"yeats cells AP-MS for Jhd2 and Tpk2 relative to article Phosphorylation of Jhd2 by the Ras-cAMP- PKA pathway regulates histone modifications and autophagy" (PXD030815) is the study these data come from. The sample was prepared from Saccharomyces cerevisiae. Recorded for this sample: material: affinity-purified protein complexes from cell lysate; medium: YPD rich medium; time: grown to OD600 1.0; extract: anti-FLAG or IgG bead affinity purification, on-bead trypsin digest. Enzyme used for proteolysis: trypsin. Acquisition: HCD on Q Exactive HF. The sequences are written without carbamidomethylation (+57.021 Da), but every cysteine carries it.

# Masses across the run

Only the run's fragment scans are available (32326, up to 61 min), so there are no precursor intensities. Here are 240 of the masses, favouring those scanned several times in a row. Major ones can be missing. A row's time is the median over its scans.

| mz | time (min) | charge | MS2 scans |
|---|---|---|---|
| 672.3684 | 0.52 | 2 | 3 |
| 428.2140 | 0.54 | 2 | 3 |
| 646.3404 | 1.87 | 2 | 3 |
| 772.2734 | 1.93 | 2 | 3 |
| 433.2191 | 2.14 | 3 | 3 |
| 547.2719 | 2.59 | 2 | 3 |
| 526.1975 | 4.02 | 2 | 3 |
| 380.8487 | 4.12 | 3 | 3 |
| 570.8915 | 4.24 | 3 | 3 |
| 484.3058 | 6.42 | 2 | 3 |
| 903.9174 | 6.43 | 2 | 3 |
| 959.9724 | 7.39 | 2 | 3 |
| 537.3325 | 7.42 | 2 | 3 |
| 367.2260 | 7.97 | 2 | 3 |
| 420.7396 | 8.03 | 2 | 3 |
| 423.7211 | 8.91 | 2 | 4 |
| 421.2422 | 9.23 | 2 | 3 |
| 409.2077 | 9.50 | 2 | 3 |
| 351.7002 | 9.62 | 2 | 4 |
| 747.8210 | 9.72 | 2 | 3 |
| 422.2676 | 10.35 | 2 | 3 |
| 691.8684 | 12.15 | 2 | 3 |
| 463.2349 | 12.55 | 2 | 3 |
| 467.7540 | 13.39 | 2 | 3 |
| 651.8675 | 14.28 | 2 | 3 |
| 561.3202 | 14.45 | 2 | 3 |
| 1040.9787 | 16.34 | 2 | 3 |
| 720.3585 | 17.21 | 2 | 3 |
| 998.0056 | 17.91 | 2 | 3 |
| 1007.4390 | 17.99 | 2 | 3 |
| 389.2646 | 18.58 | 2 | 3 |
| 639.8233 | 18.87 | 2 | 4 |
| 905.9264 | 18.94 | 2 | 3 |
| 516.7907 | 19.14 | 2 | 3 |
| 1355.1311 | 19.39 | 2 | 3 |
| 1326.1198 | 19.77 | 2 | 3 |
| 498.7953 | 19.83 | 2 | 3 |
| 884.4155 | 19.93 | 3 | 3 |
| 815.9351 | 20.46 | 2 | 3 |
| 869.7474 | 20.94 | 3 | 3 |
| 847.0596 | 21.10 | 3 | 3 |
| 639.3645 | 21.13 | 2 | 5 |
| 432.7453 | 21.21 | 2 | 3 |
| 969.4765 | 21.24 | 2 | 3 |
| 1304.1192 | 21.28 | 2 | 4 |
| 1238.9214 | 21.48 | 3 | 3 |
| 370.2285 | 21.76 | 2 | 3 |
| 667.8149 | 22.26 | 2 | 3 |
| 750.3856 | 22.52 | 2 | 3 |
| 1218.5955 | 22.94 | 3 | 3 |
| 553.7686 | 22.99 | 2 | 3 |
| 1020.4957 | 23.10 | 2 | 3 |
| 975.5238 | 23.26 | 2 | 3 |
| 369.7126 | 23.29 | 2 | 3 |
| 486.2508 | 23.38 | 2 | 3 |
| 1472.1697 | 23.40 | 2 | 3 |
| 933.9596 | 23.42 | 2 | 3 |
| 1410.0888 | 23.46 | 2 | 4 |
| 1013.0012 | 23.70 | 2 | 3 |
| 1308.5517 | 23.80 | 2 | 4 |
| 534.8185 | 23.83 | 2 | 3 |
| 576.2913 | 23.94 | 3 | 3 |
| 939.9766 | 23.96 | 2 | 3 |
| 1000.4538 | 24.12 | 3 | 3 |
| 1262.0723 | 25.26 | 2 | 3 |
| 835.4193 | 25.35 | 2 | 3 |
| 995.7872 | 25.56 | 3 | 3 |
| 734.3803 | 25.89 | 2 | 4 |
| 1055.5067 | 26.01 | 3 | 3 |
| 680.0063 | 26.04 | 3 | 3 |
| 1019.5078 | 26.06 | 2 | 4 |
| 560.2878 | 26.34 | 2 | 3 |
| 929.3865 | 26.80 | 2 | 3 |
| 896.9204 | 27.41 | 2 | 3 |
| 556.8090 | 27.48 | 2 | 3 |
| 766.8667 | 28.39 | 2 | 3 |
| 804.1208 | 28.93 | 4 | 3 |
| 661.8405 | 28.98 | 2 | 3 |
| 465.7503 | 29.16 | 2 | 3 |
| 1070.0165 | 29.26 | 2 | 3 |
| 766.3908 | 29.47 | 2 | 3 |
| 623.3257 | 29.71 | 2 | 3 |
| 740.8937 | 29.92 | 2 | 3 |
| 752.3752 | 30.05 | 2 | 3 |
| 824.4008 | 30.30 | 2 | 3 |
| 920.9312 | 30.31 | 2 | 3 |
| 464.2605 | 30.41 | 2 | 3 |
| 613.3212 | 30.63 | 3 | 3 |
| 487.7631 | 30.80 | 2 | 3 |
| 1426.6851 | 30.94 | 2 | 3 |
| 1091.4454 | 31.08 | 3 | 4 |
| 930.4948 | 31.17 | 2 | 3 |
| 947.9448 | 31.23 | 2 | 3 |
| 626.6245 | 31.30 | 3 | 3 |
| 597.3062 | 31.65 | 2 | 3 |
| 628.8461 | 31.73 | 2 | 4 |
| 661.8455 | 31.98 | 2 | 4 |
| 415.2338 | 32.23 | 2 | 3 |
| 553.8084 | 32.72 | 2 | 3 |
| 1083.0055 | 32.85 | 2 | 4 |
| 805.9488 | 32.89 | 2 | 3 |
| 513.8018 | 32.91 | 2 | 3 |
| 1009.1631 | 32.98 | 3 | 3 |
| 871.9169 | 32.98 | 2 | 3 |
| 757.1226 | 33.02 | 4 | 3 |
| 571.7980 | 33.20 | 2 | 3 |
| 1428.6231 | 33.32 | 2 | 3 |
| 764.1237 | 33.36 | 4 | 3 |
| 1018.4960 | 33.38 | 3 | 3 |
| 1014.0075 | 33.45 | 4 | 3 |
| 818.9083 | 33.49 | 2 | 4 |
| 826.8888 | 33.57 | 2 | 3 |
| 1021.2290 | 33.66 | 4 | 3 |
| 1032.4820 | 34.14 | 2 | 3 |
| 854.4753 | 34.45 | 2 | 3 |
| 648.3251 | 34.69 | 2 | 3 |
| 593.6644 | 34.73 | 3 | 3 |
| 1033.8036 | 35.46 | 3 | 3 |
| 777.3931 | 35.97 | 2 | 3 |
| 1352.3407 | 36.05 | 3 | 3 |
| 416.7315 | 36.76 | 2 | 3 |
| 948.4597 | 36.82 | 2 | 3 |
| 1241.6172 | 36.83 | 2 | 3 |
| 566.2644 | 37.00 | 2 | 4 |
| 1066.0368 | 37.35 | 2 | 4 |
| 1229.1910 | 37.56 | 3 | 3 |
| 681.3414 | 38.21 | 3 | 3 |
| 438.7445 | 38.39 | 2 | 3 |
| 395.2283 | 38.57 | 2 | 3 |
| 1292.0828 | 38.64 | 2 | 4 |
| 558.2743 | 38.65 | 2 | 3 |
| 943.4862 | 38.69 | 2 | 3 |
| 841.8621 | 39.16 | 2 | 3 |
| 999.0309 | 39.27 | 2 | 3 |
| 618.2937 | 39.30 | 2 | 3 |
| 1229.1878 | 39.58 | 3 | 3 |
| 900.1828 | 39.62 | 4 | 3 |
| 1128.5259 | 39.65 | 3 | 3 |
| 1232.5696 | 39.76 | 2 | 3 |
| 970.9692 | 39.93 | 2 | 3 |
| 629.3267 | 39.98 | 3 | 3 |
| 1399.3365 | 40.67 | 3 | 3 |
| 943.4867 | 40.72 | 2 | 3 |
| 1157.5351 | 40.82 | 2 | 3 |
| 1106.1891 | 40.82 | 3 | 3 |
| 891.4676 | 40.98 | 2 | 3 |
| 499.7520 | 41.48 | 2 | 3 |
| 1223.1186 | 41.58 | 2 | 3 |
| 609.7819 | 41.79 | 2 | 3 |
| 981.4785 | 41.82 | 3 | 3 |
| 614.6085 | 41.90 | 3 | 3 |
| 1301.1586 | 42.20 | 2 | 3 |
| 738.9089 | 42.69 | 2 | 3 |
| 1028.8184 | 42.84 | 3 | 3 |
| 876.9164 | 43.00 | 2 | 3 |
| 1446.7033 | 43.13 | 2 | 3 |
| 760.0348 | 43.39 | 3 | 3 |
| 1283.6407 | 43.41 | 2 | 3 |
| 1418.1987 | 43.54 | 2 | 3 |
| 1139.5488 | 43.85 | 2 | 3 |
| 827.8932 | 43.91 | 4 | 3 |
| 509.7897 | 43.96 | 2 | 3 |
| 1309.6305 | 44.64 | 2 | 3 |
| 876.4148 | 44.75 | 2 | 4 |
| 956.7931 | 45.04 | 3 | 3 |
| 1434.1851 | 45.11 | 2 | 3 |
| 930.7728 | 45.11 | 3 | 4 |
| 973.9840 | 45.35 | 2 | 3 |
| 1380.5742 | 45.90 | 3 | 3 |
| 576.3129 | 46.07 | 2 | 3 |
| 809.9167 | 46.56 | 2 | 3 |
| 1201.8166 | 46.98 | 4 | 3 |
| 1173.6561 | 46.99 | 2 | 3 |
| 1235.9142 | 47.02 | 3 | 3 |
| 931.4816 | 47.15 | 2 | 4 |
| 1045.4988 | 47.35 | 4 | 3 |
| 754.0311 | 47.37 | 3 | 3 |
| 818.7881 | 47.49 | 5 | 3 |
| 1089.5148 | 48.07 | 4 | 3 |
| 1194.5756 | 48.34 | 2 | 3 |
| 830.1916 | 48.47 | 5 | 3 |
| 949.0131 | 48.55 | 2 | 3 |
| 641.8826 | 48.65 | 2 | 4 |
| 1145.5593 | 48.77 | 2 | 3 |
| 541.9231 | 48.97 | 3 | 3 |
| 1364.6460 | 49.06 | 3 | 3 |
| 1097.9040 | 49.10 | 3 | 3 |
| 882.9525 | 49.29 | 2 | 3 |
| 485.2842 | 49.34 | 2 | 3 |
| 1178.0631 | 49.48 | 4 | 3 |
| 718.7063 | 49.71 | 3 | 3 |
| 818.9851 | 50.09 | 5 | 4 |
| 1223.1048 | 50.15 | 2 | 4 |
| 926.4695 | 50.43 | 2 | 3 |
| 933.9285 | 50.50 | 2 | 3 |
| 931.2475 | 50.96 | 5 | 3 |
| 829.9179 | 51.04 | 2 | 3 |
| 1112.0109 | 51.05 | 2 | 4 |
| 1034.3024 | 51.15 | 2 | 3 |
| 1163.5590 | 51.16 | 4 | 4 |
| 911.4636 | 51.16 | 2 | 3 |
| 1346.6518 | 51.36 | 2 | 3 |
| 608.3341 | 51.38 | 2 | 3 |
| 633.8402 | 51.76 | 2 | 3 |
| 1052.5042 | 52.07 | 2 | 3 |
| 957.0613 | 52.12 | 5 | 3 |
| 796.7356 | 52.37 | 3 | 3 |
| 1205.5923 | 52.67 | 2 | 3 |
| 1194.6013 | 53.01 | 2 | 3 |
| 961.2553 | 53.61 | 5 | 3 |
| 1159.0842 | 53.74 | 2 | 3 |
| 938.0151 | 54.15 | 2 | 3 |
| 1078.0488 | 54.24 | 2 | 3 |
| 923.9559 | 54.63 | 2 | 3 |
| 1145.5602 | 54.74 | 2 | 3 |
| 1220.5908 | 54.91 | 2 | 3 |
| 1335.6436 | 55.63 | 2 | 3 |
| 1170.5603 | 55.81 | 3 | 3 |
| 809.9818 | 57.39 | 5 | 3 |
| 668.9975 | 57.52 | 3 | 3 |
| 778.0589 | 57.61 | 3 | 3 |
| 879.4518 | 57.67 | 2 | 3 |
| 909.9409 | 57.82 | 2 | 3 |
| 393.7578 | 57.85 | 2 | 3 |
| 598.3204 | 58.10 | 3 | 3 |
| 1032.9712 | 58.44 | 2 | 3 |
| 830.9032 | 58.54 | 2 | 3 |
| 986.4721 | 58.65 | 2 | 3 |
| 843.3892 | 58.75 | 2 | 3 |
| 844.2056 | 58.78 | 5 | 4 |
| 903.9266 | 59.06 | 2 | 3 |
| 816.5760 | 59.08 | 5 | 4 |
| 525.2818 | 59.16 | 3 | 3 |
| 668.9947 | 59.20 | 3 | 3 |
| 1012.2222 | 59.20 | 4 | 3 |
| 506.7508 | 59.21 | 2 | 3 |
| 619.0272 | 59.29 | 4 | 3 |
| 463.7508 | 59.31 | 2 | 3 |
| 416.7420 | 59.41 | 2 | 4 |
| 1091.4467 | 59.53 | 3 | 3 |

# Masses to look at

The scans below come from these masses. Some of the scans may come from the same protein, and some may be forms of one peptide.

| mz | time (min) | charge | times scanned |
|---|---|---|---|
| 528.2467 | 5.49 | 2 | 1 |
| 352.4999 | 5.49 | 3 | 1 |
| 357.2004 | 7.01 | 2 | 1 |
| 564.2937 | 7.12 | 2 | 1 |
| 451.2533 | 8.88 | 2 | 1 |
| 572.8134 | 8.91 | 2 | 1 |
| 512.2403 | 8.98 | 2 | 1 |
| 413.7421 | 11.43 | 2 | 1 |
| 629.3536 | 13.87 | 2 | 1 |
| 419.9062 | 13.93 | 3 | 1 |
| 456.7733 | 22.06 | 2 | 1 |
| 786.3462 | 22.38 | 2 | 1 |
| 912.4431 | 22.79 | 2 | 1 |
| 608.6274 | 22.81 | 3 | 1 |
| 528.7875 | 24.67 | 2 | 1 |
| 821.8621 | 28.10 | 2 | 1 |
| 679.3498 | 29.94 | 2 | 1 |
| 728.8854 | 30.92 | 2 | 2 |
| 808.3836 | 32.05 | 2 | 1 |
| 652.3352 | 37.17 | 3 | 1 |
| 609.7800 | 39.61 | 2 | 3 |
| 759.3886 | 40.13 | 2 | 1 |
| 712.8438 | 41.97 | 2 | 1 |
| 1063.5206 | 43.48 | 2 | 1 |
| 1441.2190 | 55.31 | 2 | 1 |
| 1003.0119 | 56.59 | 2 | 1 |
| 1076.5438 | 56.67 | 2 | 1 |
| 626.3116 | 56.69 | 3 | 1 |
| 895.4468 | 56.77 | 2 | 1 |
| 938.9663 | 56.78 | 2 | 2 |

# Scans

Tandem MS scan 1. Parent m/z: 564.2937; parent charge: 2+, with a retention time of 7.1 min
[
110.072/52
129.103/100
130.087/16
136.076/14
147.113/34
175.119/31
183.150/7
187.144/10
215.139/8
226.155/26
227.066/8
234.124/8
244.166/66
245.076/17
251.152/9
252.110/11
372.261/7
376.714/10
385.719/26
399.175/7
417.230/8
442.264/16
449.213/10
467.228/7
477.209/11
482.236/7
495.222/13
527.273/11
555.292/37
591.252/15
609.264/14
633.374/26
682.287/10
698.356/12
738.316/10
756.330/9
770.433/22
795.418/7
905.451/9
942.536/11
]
Putative peptide: EDIHNFKPK, 99%
From: Asparagine synthetase [glutamine-hydrolyzing] 2 (ASN2, P49090)
Fragment assignments:
147.113	y1+
244.166	y2+
372.261	y3+
633.374	y5+
770.433	y6+
385.719	y6++
442.264	y7++
245.076	b2+
495.222	b4+
609.264	b5+
756.330	b6+
129.103	y1-H2O+
130.087	y1-NH3+
226.155	y2-H2O+
227.066	b2-H2O+
477.209	b4-H2O+
591.252	b5-H2O+
738.316	b6-H2O+
482.236	b8-H2O++
467.228	a4+
555.292	parent-H2O++
251.152	internal-IH
252.110	internal-HN
399.175	internal-HNF
527.273	internal-HNFK
110.072	H immonium

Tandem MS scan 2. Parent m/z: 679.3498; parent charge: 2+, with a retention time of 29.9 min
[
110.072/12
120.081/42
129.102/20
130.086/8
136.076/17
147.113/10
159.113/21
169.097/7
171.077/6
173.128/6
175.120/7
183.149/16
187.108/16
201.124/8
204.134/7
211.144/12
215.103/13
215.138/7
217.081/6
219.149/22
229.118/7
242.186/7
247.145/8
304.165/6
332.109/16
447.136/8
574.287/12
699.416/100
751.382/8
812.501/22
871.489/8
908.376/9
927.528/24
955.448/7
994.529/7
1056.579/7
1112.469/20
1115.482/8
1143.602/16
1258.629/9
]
Putative peptide: VDSEDLPLNLSR, 99%
From: ATP-dependent molecular chaperone HSC82 (HSC82, P15108) (or a close relative)
Fragment assignments:
175.120	y1+
699.416	y6+
812.501	y7+
927.528	y8+
1056.579	y9+
1143.602	y10+
1258.629	y11+
215.103	b2+
187.108	a2+
332.109	internal-DSE
447.136	internal-DSED

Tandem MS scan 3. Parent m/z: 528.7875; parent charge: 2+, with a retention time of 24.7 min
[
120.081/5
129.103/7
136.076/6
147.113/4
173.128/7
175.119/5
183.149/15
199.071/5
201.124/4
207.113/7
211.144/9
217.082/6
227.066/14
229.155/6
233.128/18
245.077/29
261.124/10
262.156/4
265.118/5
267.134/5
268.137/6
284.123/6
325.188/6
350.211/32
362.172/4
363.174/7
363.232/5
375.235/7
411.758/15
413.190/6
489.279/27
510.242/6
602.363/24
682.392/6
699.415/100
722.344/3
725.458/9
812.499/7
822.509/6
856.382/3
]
Against scan 2, the neutral mass is about 301.12 Da lighter. The peaks in common include scan 2's y1+, y6+ and y7+.
Putative peptide: EDLPLNLSR, 99%
From: ATP-dependent molecular chaperone HSC82 (HSC82, P15108) (or a close relative)
Fragment assignments:
175.119	y1+
375.235	y3+
489.279	y4+
602.363	y5+
699.415	y6+
350.211	y6++
812.499	y7+
245.077	b2+
682.392	y6-NH3+
227.066	b2-H2O+
217.082	a2+
173.128	internal-LS-CO
183.149	internal-LP-CO
201.124	internal-LS
211.144	internal-LP
325.188	internal-PLN

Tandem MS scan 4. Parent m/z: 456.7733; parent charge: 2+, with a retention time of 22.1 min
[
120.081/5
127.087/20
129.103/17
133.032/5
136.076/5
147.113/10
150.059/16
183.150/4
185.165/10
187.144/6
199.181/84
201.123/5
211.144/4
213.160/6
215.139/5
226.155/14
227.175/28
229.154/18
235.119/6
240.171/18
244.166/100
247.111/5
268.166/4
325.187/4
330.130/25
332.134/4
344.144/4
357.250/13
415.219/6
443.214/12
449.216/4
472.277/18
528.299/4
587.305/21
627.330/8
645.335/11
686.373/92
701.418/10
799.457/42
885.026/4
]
Putative peptide: ILVDDLPK, 99%
From: Acetyl-coenzyme A synthetase 1 (ACS1, Q01574)
Fragment assignments:
147.113	y1+
244.166	y2+
357.250	y3+
472.277	y4+
587.305	y5+
686.373	y6+
799.457	y7+
227.175	b2+
129.103	y1-H2O+
226.155	y2-H2O+
199.181	a2+
183.150	internal-LP-CO
185.165	internal-LV-CO
211.144	internal-LP
213.160	internal-LV
330.130	internal-VDD
344.144	internal-DDL
443.214	internal-LVDD

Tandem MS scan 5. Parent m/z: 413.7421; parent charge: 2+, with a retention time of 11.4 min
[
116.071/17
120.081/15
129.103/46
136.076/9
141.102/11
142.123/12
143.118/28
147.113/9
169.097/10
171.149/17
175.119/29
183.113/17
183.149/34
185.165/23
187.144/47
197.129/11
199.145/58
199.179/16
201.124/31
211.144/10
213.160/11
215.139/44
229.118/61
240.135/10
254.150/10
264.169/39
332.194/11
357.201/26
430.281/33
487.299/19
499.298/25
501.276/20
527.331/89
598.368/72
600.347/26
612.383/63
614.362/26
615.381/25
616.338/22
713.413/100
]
Putative peptide: LDAPAAIR, 99%
From: ATP-dependent molecular chaperone HSC82 (HSC82, P15108) (or a close relative)
Fragment assignments:
175.119	y1+
430.281	y4+
527.331	y5+
264.169	y5++
598.368	y6+
357.201	y7++
229.118	b2+
201.124	a2+
240.135	internal-APA

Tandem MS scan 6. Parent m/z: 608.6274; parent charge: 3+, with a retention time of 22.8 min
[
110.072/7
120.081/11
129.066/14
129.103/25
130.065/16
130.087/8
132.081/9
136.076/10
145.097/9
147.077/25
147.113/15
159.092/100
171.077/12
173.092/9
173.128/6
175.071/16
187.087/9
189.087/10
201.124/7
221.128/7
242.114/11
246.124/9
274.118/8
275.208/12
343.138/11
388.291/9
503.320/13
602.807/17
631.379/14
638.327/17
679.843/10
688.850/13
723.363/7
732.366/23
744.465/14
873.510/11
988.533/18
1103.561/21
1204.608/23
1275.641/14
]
Putative peptide: SSWSTATDDELQDIKK, 99%
From: Acetyl-coenzyme A synthetase 1 (ACS1, Q01574)
Fragment assignments:
147.113	y1+
275.208	y2+
388.291	y3+
503.320	y4+
631.379	y5+
744.465	y6+
873.510	y7+
988.533	y8+
1103.561	y9+
1204.608	y10+
602.807	y10++
1275.641	y11+
638.327	y11++
688.850	y12++
732.366	y13++
175.071	b2+
129.103	y1-H2O+
130.087	y1-NH3+
679.843	y12-H2O++
723.363	y13-H2O++
343.138	b3-H2O+
147.077	a2+
145.097	internal-TA-CO
171.077	internal-ST-H2O
173.092	internal-TA
189.087	internal-ST
246.124	internal-SW-CO
274.118	internal-SW
159.092	W immonium

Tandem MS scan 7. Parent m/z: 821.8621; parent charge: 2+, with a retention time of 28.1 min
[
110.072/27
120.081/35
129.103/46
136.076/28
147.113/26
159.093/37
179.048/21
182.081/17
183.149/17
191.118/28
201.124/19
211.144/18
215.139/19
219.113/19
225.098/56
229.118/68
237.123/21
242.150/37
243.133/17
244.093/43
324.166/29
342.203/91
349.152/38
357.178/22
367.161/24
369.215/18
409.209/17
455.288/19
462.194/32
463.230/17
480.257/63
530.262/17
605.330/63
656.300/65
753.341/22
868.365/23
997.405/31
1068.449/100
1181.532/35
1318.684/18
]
Putative peptide: AFNEIAEDSEQFDK, 99%
From: ATP-dependent molecular chaperone HSC82 (HSC82, P15108)
Fragment assignments:
147.113	y1+
409.209	y3+
753.341	y6+
868.365	y7+
997.405	y8+
1068.449	y9+
1181.532	y10+
219.113	b2+
462.194	b4+
129.103	y1-H2O+
191.118	a2+
357.178	internal-NEI
120.081	F immonium

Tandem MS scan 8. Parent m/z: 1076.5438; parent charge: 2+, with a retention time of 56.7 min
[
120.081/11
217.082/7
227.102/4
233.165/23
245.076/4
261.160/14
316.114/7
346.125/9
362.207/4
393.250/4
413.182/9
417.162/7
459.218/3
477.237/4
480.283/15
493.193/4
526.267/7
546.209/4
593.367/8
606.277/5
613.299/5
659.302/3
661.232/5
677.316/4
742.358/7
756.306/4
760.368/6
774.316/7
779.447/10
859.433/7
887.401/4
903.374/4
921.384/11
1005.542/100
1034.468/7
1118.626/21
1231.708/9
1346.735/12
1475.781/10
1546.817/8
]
Putative peptide: FITDEAEDLIPEWLSFVK, 99%
From: ATP-dependent molecular chaperone HSC82 (HSC82, P15108) (or a close relative)
Fragment assignments:
393.250	y3+
480.283	y4+
593.367	y5+
779.447	y6+
1005.542	y8+
1118.626	y9+
1231.708	y10+
1346.735	y11+
1475.781	y12+
1546.817	y13+
261.160	b2+
362.207	b3+
477.237	b4+
606.277	b5+
677.316	b6+
921.384	b8+
1034.468	b9+
659.302	b6-H2O+
903.374	b8-H2O+
233.165	a2+
217.082	internal-TD
227.102	internal-PE
245.076	internal-DE
316.114	internal-DEA
346.125	internal-TDE
413.182	internal-PEW
417.162	internal-TDEA
526.267	internal-IPEW
613.299	internal-PEWLS
760.368	internal-PEWLSF
120.081	F immonium

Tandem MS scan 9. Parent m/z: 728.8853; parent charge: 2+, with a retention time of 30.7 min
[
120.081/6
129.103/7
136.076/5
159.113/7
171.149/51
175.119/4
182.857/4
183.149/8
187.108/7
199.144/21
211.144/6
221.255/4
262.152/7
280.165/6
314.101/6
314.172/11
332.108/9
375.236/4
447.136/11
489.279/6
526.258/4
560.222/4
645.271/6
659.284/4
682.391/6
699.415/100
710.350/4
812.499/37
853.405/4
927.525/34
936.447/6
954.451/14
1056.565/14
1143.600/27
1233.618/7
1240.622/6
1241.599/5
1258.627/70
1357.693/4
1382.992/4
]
Against scan 2, this peptide measures about 99.07 Da heavier. Shared peaks include scan 2's y1+, y6+, y7+, y8+, y9+, y10+ and y11+. Moved by the same mass: scan 2's b2+ to 314.172 (b3+ here).
Putative peptide: VVDSEDLPLNLSR, 99%
From: ATP-dependent molecular chaperone HSC82 (HSC82, P15108) (or a close relative)
Fragment assignments:
175.119	y1+
262.152	y2+
375.236	y3+
489.279	y4+
699.415	y6+
812.499	y7+
927.525	y8+
1056.565	y9+
1143.600	y10+
1258.627	y11+
1357.693	y12+
199.144	b2+
314.172	b3+
645.271	b6+
682.391	y6-NH3+
1240.622	y11-H2O+
1241.599	y11-NH3+
171.149	a2+
183.149	internal-LP-CO
211.144	internal-LP
332.108	internal-DSE
447.136	internal-DSED

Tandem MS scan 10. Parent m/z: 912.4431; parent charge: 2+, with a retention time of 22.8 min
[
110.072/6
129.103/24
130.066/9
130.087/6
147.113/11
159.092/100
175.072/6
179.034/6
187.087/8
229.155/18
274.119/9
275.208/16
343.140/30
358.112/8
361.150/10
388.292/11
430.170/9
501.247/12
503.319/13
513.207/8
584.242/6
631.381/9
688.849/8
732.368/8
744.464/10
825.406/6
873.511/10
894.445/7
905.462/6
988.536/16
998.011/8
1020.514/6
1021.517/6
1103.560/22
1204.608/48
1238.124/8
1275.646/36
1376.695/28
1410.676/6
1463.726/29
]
The same neutral mass as scan 6, in a different charge state and at about the same time. The peaks in common include that scan's y6+, y7+, y8+, y9+, y10+, y11+, y12++ and y13++.
Putative peptide: SSWSTATDDELQDIKK, 90%
From: Acetyl-coenzyme A synthetase 1 (ACS1, Q01574)
Fragment assignments:
147.113	y1+
275.208	y2+
388.292	y3+
503.319	y4+
631.381	y5+
744.464	y6+
873.511	y7+
988.536	y8+
1103.560	y9+
1204.608	y10+
1275.646	y11+
1376.695	y12+
688.849	y12++
1463.726	y13+
732.368	y13++
825.406	y14++
175.072	b2+
361.150	b3+
129.103	y1-H2O+
130.087	y1-NH3+
343.140	b3-H2O+
430.170	b4-H2O+
274.119	internal-SW
159.092	W immonium

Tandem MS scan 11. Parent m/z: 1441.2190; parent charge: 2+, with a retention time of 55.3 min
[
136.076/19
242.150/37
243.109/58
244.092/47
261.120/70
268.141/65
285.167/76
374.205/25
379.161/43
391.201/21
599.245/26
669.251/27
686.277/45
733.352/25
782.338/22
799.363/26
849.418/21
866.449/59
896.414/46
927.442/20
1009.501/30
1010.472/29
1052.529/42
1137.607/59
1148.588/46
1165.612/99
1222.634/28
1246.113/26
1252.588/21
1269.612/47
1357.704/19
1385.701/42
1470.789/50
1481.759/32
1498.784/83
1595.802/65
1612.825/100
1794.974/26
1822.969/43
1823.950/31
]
Putative peptide: QRPGQGLEWIGYINPGNGYINYNEK as its M+1 isotope, 85%
Fragment assignments:
285.167	b2+
866.449	b8+
1052.529	b9+
1165.612	b10+
1222.634	b11+
1385.701	b12+
1498.784	b13+
1612.825	b14+
1246.113	b22++
268.141	b2-NH3+
849.418	b8-NH3+
1148.588	b10-NH3+
1481.759	b13-NH3+
1595.802	b14-NH3+
1357.704	a12+
1470.789	a13+
243.109	internal-GQG
244.092	internal-NE
136.076	Y immonium

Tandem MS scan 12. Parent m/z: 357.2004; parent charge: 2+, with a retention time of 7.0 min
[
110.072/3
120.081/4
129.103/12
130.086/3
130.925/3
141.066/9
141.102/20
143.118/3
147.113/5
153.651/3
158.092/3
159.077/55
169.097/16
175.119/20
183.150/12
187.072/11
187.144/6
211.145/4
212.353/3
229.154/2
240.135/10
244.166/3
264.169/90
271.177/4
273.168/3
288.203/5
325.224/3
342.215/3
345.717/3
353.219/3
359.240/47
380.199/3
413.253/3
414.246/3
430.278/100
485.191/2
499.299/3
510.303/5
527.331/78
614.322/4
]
Relative to scan 5, the neutral mass is about 113.08 Da lighter. Shared peaks include that scan's y1+, y4+, y5+ and y5++.
Putative peptide: DAPAAIR, 99%
From: ATP-dependent molecular chaperone HSC82 (HSC82, P15108) (or a close relative)
Fragment assignments:
175.119	y1+
288.203	y2+
359.240	y3+
430.278	y4+
527.331	y5+
264.169	y5++
187.072	b2+
158.092	y1-NH3+
271.177	y2-NH3+
342.215	y3-NH3+
413.253	y4-NH3+
510.303	y5-NH3+
159.077	a2+
141.102	internal-AP-CO
169.097	internal-AP
240.135	internal-APA
353.219	internal-PAAI

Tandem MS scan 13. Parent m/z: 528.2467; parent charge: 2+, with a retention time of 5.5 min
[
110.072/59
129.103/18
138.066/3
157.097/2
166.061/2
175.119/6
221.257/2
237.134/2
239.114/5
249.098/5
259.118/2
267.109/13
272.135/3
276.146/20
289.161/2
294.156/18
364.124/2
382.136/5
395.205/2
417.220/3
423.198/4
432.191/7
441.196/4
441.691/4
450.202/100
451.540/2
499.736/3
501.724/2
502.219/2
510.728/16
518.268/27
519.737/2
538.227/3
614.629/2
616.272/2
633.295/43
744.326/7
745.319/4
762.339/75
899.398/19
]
Putative peptide: GVHEDTQNR, 99%
From: ATP-dependent molecular chaperone HSC82 (HSC82, P15108) (or a close relative)
Fragment assignments:
175.119	y1+
289.161	y2+
417.220	y3+
518.268	y4+
633.295	y5+
762.339	y6+
899.398	y7+
450.202	y7++
499.736	y8++
157.097	b2+
294.156	b3+
423.198	b4+
538.227	b5+
441.196	b8++
272.135	y2-NH3+
616.272	y5-NH3+
744.326	y6-H2O+
745.319	y6-NH3+
441.691	y7-NH3++
276.146	b3-H2O+
129.103	a2+
395.205	a4+
519.737	parent-NH3++
237.134	internal-VH
239.114	internal-HE-CO
249.098	internal-HE-H2O
267.109	internal-HE
364.124	internal-HED-H2O
382.136	internal-HED
110.072	H immonium

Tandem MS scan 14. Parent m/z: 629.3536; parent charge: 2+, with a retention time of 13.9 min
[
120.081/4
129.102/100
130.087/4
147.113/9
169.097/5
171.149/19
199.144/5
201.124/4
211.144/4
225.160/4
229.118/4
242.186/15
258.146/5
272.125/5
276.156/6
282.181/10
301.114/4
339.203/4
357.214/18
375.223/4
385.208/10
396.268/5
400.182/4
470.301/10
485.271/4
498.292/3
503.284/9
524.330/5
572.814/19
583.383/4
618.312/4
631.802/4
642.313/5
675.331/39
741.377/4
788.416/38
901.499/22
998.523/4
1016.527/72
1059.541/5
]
Putative peptide: LKDILGDQVEK, 99%
From: ATP-dependent molecular chaperone HSC82 (HSC82, P15108)
Fragment assignments:
147.113	y1+
276.156	y2+
375.223	y3+
503.284	y4+
618.312	y5+
675.331	y6+
788.416	y7+
901.499	y8+
1016.527	y9+
572.814	y10++
242.186	b2+
357.214	b3+
470.301	b4+
583.383	b5+
129.102	y1-H2O+
130.087	y1-NH3+
258.146	y2-H2O+
485.271	y4-H2O+
998.523	y9-H2O+
225.160	b2-NH3+
339.203	b3-H2O+
201.124	internal-DI-CO
229.118	internal-DI
301.114	internal-GDQ
400.182	internal-GDQV

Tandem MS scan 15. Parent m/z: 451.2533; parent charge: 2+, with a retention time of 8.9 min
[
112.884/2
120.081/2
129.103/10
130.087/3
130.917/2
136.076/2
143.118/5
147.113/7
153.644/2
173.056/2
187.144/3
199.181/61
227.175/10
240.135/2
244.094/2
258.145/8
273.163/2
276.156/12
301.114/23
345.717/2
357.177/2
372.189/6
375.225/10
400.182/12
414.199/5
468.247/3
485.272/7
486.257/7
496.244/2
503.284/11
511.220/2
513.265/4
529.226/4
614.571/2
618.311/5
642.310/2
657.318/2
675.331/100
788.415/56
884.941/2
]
Against scan 14, this peptide measures about 356.20 Da lighter. Shared peaks include scan 14's y1+, y2+, y3+, y4+, y5+, y6+ and y7+. Shifted by that mass: that scan's b5+ to 227.175 (b2+ here).
Putative peptide: ILGDQVEK, 99%
From: ATP-dependent molecular chaperone HSC82 (HSC82, P15108) (or a close relative)
Fragment assignments:
147.113	y1+
276.156	y2+
375.225	y3+
503.284	y4+
618.311	y5+
675.331	y6+
788.415	y7+
227.175	b2+
129.103	y1-H2O+
130.087	y1-NH3+
258.145	y2-H2O+
485.272	y4-H2O+
486.257	y4-NH3+
657.318	y6-H2O+
199.181	a2+
173.056	internal-GD
244.094	internal-DQ
301.114	internal-GDQ
357.177	internal-QVE
400.182	internal-GDQV
414.199	internal-LGDQ

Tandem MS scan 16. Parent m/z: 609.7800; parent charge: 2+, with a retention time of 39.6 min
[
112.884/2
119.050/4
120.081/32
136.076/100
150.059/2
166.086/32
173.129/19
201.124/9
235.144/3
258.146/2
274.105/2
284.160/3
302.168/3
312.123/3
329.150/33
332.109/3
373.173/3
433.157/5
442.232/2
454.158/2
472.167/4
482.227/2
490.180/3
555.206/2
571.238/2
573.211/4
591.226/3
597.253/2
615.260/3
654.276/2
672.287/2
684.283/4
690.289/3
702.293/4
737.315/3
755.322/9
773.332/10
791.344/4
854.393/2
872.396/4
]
Putative peptide: SLTSEDSAVYF, 99%
Fragment assignments:
166.086	y1+
329.150	y2+
201.124	b2+
302.168	b3+
791.344	b8+
284.160	b3-H2O+
615.260	b6-H2O+
702.293	b7-H2O+
773.332	b8-H2O+
872.396	b9-H2O+
173.129	a2+
258.146	internal-SAV
274.105	internal-DSA
332.109	internal-SED
373.173	internal-DSAV
433.157	internal-TSED
120.081	F immonium
136.076	Y immonium

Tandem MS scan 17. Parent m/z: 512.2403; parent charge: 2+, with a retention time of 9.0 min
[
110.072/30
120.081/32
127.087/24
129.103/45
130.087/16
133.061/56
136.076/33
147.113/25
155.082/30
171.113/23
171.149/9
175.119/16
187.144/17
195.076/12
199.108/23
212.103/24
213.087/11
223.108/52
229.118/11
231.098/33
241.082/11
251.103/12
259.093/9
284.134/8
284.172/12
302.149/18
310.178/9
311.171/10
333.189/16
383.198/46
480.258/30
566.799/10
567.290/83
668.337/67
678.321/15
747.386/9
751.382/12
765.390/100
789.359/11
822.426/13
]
Putative peptide: EEPTSFASR, 99%
From: ATP-dependent molecular chaperone HSC82 (HSC82, P15108)
Fragment assignments:
175.119	y1+
333.189	y3+
480.258	y4+
567.290	y5+
668.337	y6+
765.390	y7+
383.198	y7++
259.093	b2+
747.386	y7-H2O+
241.082	b2-H2O+
231.098	a2+
171.113	internal-PT-CO
199.108	internal-PT
120.081	F immonium

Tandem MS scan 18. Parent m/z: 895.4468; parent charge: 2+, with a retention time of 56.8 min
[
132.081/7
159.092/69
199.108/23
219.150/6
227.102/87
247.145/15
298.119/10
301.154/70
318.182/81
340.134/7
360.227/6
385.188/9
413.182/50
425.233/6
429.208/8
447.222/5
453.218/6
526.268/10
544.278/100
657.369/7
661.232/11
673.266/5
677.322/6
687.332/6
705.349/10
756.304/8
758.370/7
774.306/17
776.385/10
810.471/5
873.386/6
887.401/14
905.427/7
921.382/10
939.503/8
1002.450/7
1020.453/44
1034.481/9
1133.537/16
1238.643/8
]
Putative peptide: VFITDEAEDLIPEWL, 99%
From: ATP-dependent molecular chaperone HSC82 (HSC82, P15108) (or a close relative)
Fragment assignments:
318.182	y2+
447.222	y3+
544.278	y4+
247.145	b2+
360.227	b3+
705.349	b6+
776.385	b7+
905.427	b8+
1020.453	b9+
1133.537	b10+
526.268	y4-H2O+
687.332	b6-H2O+
758.370	b7-H2O+
1002.450	b9-H2O+
219.150	a2+
199.108	internal-PE-CO
227.102	internal-PE
413.182	internal-PEW
159.092	W immonium

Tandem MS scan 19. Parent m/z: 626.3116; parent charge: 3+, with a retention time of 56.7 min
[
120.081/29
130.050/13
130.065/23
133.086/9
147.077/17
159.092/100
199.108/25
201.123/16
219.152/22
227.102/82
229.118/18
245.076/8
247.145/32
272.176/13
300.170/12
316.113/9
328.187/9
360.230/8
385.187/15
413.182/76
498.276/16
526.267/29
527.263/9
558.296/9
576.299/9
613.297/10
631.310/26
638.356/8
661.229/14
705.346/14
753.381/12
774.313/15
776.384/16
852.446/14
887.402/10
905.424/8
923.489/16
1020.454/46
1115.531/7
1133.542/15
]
Against scan 18, this peptide measures about 87.03 Da heavier. Recurring here: that scan's b2+, b3+, b6+, b7+, b8+, b9+ and b10+. Shifted by that mass: scan 18's y4+ to 631.310 (y5+ here).
Putative peptide: VFITDEAEDLIPEWLS, 99%
From: ATP-dependent molecular chaperone HSC82 (HSC82, P15108) (or a close relative)
Fragment assignments:
631.310	y5+
247.145	b2+
360.230	b3+
576.299	b5+
705.346	b6+
776.384	b7+
905.424	b8+
1020.454	b9+
1133.542	b10+
201.123	y2-H2O+
613.297	y5-H2O+
558.296	b5-H2O+
1115.531	b10-H2O+
219.152	a2+
199.108	internal-PE-CO
227.102	internal-PE
229.118	internal-DL
245.076	internal-DE
272.176	internal-WL-CO
300.170	internal-WL
316.113	internal-DEA
413.182	internal-PEW
526.267	internal-IPEW
120.081	F immonium
159.092	W immonium

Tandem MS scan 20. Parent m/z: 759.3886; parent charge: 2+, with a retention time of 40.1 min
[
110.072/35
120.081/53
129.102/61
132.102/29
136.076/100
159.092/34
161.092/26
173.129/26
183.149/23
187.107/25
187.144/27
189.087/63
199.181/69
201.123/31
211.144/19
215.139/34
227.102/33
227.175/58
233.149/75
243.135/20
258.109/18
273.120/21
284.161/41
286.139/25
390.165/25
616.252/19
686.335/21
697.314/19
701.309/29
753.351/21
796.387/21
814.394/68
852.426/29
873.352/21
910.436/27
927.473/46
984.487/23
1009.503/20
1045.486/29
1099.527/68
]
Putative peptide: ILAGESDQLGDVSTL, 99%
From: Acetyl-coenzyme A synthetase 1 (ACS1, Q01574)
Fragment assignments:
132.102	y1+
233.149	y2+
227.175	b2+
686.335	b7+
814.394	b8+
927.473	b9+
984.487	b10+
1099.527	b11+
215.139	y2-H2O+
796.387	b8-H2O+
199.181	a2+
258.109	internal-AGE
286.139	internal-LGD

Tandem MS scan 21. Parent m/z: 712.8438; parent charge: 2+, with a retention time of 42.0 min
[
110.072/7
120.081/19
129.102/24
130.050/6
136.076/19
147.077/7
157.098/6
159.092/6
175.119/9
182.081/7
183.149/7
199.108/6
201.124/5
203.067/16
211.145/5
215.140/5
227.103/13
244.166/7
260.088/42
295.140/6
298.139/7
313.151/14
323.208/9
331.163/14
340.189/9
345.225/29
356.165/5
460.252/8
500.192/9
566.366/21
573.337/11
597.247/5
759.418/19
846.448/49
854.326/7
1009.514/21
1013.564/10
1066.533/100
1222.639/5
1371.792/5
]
Putative peptide: SDGVGYSWIDGLR, 99%
From: Asparagine synthetase [glutamine-hydrolyzing] 2 (ASN2, P49090)
Fragment assignments:
175.119	y1+
345.225	y3+
460.252	y4+
573.337	y5+
759.418	y6+
846.448	y7+
1009.514	y8+
1066.533	y9+
203.067	b2+
260.088	b3+
129.102	internal-GV-CO
157.098	internal-GV
136.076	Y immonium
159.092	W immonium

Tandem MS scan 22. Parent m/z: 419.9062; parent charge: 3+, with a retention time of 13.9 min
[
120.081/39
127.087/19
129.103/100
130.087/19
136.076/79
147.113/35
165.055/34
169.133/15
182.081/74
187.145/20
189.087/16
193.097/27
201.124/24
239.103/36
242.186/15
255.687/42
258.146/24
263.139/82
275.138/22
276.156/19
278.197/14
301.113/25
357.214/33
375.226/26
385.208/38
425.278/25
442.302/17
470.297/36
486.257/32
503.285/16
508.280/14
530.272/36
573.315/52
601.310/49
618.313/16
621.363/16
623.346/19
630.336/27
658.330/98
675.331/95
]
Same neutral mass as scan 14, in a different charge state and at about the same time. Shared peaks include scan 14's b3+, b4+, y1+, y2+, y3+, y4+, y5+ and y6+.
Putative peptide: LKDILGDQVEK, 99%
From: ATP-dependent molecular chaperone HSC82 (HSC82, P15108)
Fragment assignments:
147.113	y1+
276.156	y2+
375.226	y3+
503.285	y4+
618.313	y5+
675.331	y6+
242.186	b2+
357.214	b3+
470.297	b4+
129.103	y1-H2O+
130.087	y1-NH3+
258.146	y2-H2O+
486.257	y4-NH3+
442.302	a4+
301.113	internal-GDQ

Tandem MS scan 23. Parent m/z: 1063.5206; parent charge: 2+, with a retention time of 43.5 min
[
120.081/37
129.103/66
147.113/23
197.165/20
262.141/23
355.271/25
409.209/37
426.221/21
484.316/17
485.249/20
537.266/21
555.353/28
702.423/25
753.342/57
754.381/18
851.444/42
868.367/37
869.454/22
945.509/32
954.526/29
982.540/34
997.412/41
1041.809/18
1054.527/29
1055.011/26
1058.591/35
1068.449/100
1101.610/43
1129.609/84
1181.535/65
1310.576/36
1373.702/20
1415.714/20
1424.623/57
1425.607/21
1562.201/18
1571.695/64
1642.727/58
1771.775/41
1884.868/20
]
Against scan 7, this peptide measures about 483.32 Da heavier. Recurring here: scan 7's y1+, y3+, y6+, y7+, y8+, y9+ and y10+. Moved by the same mass: that scan's b2+ to 702.423 (b6+ here), b4+ to 945.509 (b8+ here).
Putative peptide: KLIEAFNEIAEDSEQFDK, 99%
From: ATP-dependent molecular chaperone HSC82 (HSC82, P15108)
Fragment assignments:
147.113	y1+
262.141	y2+
409.209	y3+
537.266	y4+
753.342	y6+
868.367	y7+
997.412	y8+
1068.449	y9+
1181.535	y10+
1310.576	y11+
1424.623	y12+
1571.695	y13+
1642.727	y14+
1771.775	y15+
1884.868	y16+
355.271	b3+
484.316	b4+
555.353	b5+
702.423	b6+
945.509	b8+
1058.591	b9+
1373.702	b12+
129.103	y1-H2O+
1054.527	parent-H2O++
1055.011	parent-NH3++
120.081	F immonium

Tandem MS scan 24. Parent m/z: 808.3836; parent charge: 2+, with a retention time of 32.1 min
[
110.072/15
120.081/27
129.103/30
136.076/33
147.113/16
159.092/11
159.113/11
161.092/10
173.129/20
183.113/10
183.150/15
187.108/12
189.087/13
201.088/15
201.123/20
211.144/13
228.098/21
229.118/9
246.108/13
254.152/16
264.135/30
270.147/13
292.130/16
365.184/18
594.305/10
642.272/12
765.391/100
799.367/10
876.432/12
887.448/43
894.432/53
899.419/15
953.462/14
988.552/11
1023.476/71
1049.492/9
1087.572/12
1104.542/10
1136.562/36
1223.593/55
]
Putative peptide: TSGFSLEEPTSFASR, 99%
From: ATP-dependent molecular chaperone HSC82 (HSC82, P15108)
Fragment assignments:
765.391	y7+
894.432	y8+
1023.476	y9+
1136.562	y10+
1223.593	y11+
189.087	b2+
246.108	b3+
228.098	b3-H2O+
161.092	a2+
173.129	internal-SL-CO
183.113	internal-SL-H2O
201.123	internal-SL
292.130	internal-SGF
120.081	F immonium

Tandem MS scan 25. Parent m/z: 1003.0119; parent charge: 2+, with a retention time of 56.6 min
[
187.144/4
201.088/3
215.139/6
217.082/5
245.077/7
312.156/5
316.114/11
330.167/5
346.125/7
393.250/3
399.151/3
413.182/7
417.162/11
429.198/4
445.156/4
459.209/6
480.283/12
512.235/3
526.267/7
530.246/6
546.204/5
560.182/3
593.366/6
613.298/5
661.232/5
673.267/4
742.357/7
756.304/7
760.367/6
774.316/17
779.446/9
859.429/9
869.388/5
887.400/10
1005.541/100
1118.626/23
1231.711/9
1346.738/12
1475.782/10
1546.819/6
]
Relative to scan 8, this peptide measures about 147.06 Da lighter. The peaks in common include that scan's y5+, y6+, y8+, y9+, y10+, y11+, y12+ and y13+. Shifted by that mass: that scan's b3+ to 215.139 (b2+ here), b4+ to 330.167 (b3+ here), b5+ to 459.209 (b4+ here), b6+ to 530.246 (b5+ here), b8+ to 774.316 (b7+ here).
Putative peptide: ITDEAEDLIPEWLSFVK, 99%
From: ATP-dependent molecular chaperone HSC82 (HSC82, P15108) (or a close relative)
Fragment assignments:
393.250	y3+
480.283	y4+
593.366	y5+
779.446	y6+
1005.541	y8+
1118.626	y9+
1231.711	y10+
1346.738	y11+
1475.782	y12+
1546.819	y13+
215.139	b2+
330.167	b3+
459.209	b4+
530.246	b5+
774.316	b7+
887.400	b8+
312.156	b3-H2O+
512.235	b5-H2O+
756.304	b7-H2O+
869.388	b8-H2O+
187.144	a2+
201.088	internal-EA
217.082	internal-TD
245.077	internal-DE
316.114	internal-DEA
346.125	internal-TDE
413.182	internal-PEW
417.162	internal-TDEA
429.198	internal-AEDL
445.156	internal-DEAE
526.267	internal-IPEW
613.298	internal-PEWLS
760.367	internal-PEWLSF

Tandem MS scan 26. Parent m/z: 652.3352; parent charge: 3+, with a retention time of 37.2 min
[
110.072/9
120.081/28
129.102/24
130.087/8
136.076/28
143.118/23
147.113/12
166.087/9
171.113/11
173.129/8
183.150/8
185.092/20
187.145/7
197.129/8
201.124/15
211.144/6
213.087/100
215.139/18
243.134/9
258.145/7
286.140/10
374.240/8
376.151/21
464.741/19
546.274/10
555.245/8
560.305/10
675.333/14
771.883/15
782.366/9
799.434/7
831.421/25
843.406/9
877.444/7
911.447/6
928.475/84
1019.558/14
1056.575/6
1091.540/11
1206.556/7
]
Putative peptide: ELAVDEELEKEDGLIPR, 85%
From: Nuclear protein localization protein 4 (NPL4, P33755)
Fragment assignments:
799.434	y7+
1056.575	y9+
771.883	y13++
243.134	b2+
215.139	a2+

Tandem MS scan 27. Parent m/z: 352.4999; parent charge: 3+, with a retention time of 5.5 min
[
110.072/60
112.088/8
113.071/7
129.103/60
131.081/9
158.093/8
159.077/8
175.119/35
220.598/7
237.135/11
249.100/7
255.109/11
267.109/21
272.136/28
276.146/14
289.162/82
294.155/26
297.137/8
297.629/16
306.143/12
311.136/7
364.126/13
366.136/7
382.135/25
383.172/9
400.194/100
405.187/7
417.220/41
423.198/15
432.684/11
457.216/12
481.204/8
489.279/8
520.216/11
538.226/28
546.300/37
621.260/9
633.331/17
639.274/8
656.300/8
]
The same neutral mass as scan 13, at another charge and at about the same time. Recurring here: scan 13's b3+, b4+, b5+, y1+, y2+ and y3+.
Putative peptide: GVHEDTQNR, 99%
From: ATP-dependent molecular chaperone HSC82 (HSC82, P15108) (or a close relative)
Fragment assignments:
175.119	y1+
289.162	y2+
417.220	y3+
294.155	b3+
423.198	b4+
538.226	b5+
639.274	b6+
158.093	y1-NH3+
272.136	y2-NH3+
400.194	y3-NH3+
276.146	b3-H2O+
405.187	b4-H2O+
520.216	b5-H2O+
621.260	b6-H2O+
311.136	b6-H2O++
129.103	a2+
237.135	internal-VH
249.100	internal-HE-H2O
267.109	internal-HE
364.126	internal-HED-H2O
382.135	internal-HED
481.204	internal-VHED
110.072	H immonium
112.088	R-NH3 immonium

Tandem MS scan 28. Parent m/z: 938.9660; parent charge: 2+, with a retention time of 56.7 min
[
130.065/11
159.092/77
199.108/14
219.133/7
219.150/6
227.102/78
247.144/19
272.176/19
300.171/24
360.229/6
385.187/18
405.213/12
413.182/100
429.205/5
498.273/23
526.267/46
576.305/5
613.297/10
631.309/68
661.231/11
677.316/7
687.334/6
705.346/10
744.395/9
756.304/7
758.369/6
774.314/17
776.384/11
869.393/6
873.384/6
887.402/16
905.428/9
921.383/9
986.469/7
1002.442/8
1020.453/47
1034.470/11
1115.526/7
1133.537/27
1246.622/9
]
The same neutral mass as scan 19, in a different charge state and at about the same time. Shared peaks include scan 19's b3+, b5+, b6+, b7+, b8+, b9+, b10+ and y5+.
Putative peptide: VFITDEAEDLIPEWLS, 99%
From: ATP-dependent molecular chaperone HSC82 (HSC82, P15108) (or a close relative)
Fragment assignments:
219.133	y2+
405.213	y3+
631.309	y5+
744.395	y6+
247.144	b2+
360.229	b3+
576.305	b5+
705.346	b6+
776.384	b7+
905.428	b8+
1020.453	b9+
1133.537	b10+
1246.622	b11+
613.297	y5-H2O+
687.334	b6-H2O+
758.369	b7-H2O+
1002.442	b9-H2O+
1115.526	b10-H2O+
219.150	a2+
199.108	internal-PE-CO
227.102	internal-PE
272.176	internal-WL-CO
300.171	internal-WL
413.182	internal-PEW
526.267	internal-IPEW
159.092	W immonium

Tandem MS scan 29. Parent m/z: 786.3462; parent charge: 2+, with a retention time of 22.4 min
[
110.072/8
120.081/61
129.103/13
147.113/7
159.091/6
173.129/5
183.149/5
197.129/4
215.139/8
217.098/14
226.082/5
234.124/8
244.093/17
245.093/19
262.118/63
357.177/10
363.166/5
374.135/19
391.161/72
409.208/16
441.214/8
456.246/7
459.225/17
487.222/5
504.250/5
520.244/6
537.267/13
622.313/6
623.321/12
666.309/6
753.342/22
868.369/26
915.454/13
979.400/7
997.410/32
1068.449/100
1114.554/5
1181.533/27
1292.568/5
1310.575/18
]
Relative to scan 7, this peptide measures about 71.03 Da lighter. Shared peaks include scan 7's y1+, y3+, y6+, y7+, y8+, y9+ and y10+. Moved by the same mass: that scan's b4+ to 391.161 (b3+ here).
Putative peptide: FNEIAEDSEQFDK, 99%
From: ATP-dependent molecular chaperone HSC82 (HSC82, P15108)
Fragment assignments:
147.113	y1+
409.208	y3+
537.267	y4+
666.309	y5+
753.342	y6+
868.369	y7+
997.410	y8+
1068.449	y9+
1181.533	y10+
262.118	b2+
391.161	b3+
504.250	b4+
129.103	y1-H2O+
520.244	y4-NH3+
979.400	y8-H2O+
245.093	b2-NH3+
374.135	b3-NH3+
487.222	b4-NH3+
234.124	a2+
363.166	a3+
226.082	internal-NE-H2O
244.093	internal-NE
357.177	internal-NEI
120.081	F immonium

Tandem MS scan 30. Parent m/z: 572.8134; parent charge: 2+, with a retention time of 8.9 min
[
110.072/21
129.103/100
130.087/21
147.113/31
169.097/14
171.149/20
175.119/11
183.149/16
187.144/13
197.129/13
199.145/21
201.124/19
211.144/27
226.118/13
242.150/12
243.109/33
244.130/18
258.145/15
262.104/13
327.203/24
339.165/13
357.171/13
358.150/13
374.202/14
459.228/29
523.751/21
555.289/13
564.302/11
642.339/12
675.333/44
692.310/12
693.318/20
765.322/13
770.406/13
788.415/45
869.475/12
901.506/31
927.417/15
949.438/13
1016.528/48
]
Against scan 14, this peptide measures about 113.08 Da lighter. Recurring here: that scan's y1+, y6+, y7+, y8+ and y9+. Moved by the same mass: scan 14's b3+ to 244.130 (b2+ here).
Putative peptide: KDILGDQVEK, 99%
From: ATP-dependent molecular chaperone HSC82 (HSC82, P15108)
Fragment assignments:
147.113	y1+
675.333	y6+
788.415	y7+
901.506	y8+
1016.528	y9+
244.130	b2+
770.406	b7+
869.475	b8+
129.103	y1-H2O+
130.087	y1-NH3+
258.145	y2-H2O+
226.118	b2-H2O+
564.302	parent-NH3++

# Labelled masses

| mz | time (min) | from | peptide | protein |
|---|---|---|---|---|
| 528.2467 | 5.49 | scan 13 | GVHEDTQNR | HSC82 (or a close relative) |
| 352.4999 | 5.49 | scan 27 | GVHEDTQNR | HSC82 (or a close relative) |
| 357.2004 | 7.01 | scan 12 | DAPAAIR | HSC82 (or a close relative) |
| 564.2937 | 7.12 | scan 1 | EDIHNFKPK | ASN2 |
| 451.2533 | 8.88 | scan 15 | ILGDQVEK | HSC82 (or a close relative) |
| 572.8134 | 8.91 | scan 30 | KDILGDQVEK | HSC82 |
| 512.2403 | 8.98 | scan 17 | EEPTSFASR | HSC82 |
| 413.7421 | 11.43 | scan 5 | LDAPAAIR | HSC82 (or a close relative) |
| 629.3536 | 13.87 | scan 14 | LKDILGDQVEK | HSC82 |
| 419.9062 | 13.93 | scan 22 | LKDILGDQVEK | HSC82 |
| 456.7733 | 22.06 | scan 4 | ILVDDLPK | ACS1 |
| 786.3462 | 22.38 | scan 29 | FNEIAEDSEQFDK | HSC82 |
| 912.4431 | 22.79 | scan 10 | SSWSTATDDELQDIKK | ACS1 |
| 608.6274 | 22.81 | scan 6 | SSWSTATDDELQDIKK | ACS1 |
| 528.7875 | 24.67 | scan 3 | EDLPLNLSR | HSC82 (or a close relative) |
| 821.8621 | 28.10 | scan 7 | AFNEIAEDSEQFDK | HSC82 |
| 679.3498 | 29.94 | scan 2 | VDSEDLPLNLSR | HSC82 (or a close relative) |
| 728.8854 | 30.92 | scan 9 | VVDSEDLPLNLSR | HSC82 (or a close relative) |
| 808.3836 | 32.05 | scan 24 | TSGFSLEEPTSFASR | HSC82 |
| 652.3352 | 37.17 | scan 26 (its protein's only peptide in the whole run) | ELAVDEELEKEDGLIPR | NPL4 (rests on one peptide) |
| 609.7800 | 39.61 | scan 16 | SLTSEDSAVYF | - |
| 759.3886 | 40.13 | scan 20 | ILAGESDQLGDVSTL | ACS1 |
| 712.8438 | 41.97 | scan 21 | SDGVGYSWIDGLR | ASN2 |
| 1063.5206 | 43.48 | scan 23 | KLIEAFNEIAEDSEQFDK | HSC82 |
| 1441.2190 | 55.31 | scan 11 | QRPGQGLEWIGYINPGNGYINYNEK as its M+1 isotope | - |
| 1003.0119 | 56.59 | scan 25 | ITDEAEDLIPEWLSFVK | HSC82 (or a close relative) |
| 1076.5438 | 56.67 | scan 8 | FITDEAEDLIPEWLSFVK | HSC82 (or a close relative) |
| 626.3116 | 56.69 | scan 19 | VFITDEAEDLIPEWLS | HSC82 (or a close relative) |
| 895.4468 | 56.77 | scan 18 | VFITDEAEDLIPEWL | HSC82 (or a close relative) |
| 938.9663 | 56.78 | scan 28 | VFITDEAEDLIPEWLS | HSC82 (or a close relative) |

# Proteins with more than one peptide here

- Scans 1 and 21: 2 peptides of Asparagine synthetase [glutamine-hydrolyzing] 2 (ASN2, P49090). These scans cover residues 11-19 and 482-494 of its 572 residues.
- Scans 2, 3, 5, 7, 8, 9, 12, 13, 14, 15, 17, 18, 19, 22, 23, 24, 25, 27, 28, 29 and 30: 18 peptides of ATP-dependent molecular chaperone HSC82 (HSC82, P15108). These scans cover residues 344-362, 364-376, 395-412, 424-432, 550-560, 568-575 and 649-663 of its 705 residues. 11 of the peptides could also come from a close relative.
- Scans 4, 6, 10 and 20: 3 peptides of Acetyl-coenzyme A synthetase 1 (ACS1, Q01574). These scans cover residues 628-643, 663-670 and 684-698 of its 713 residues.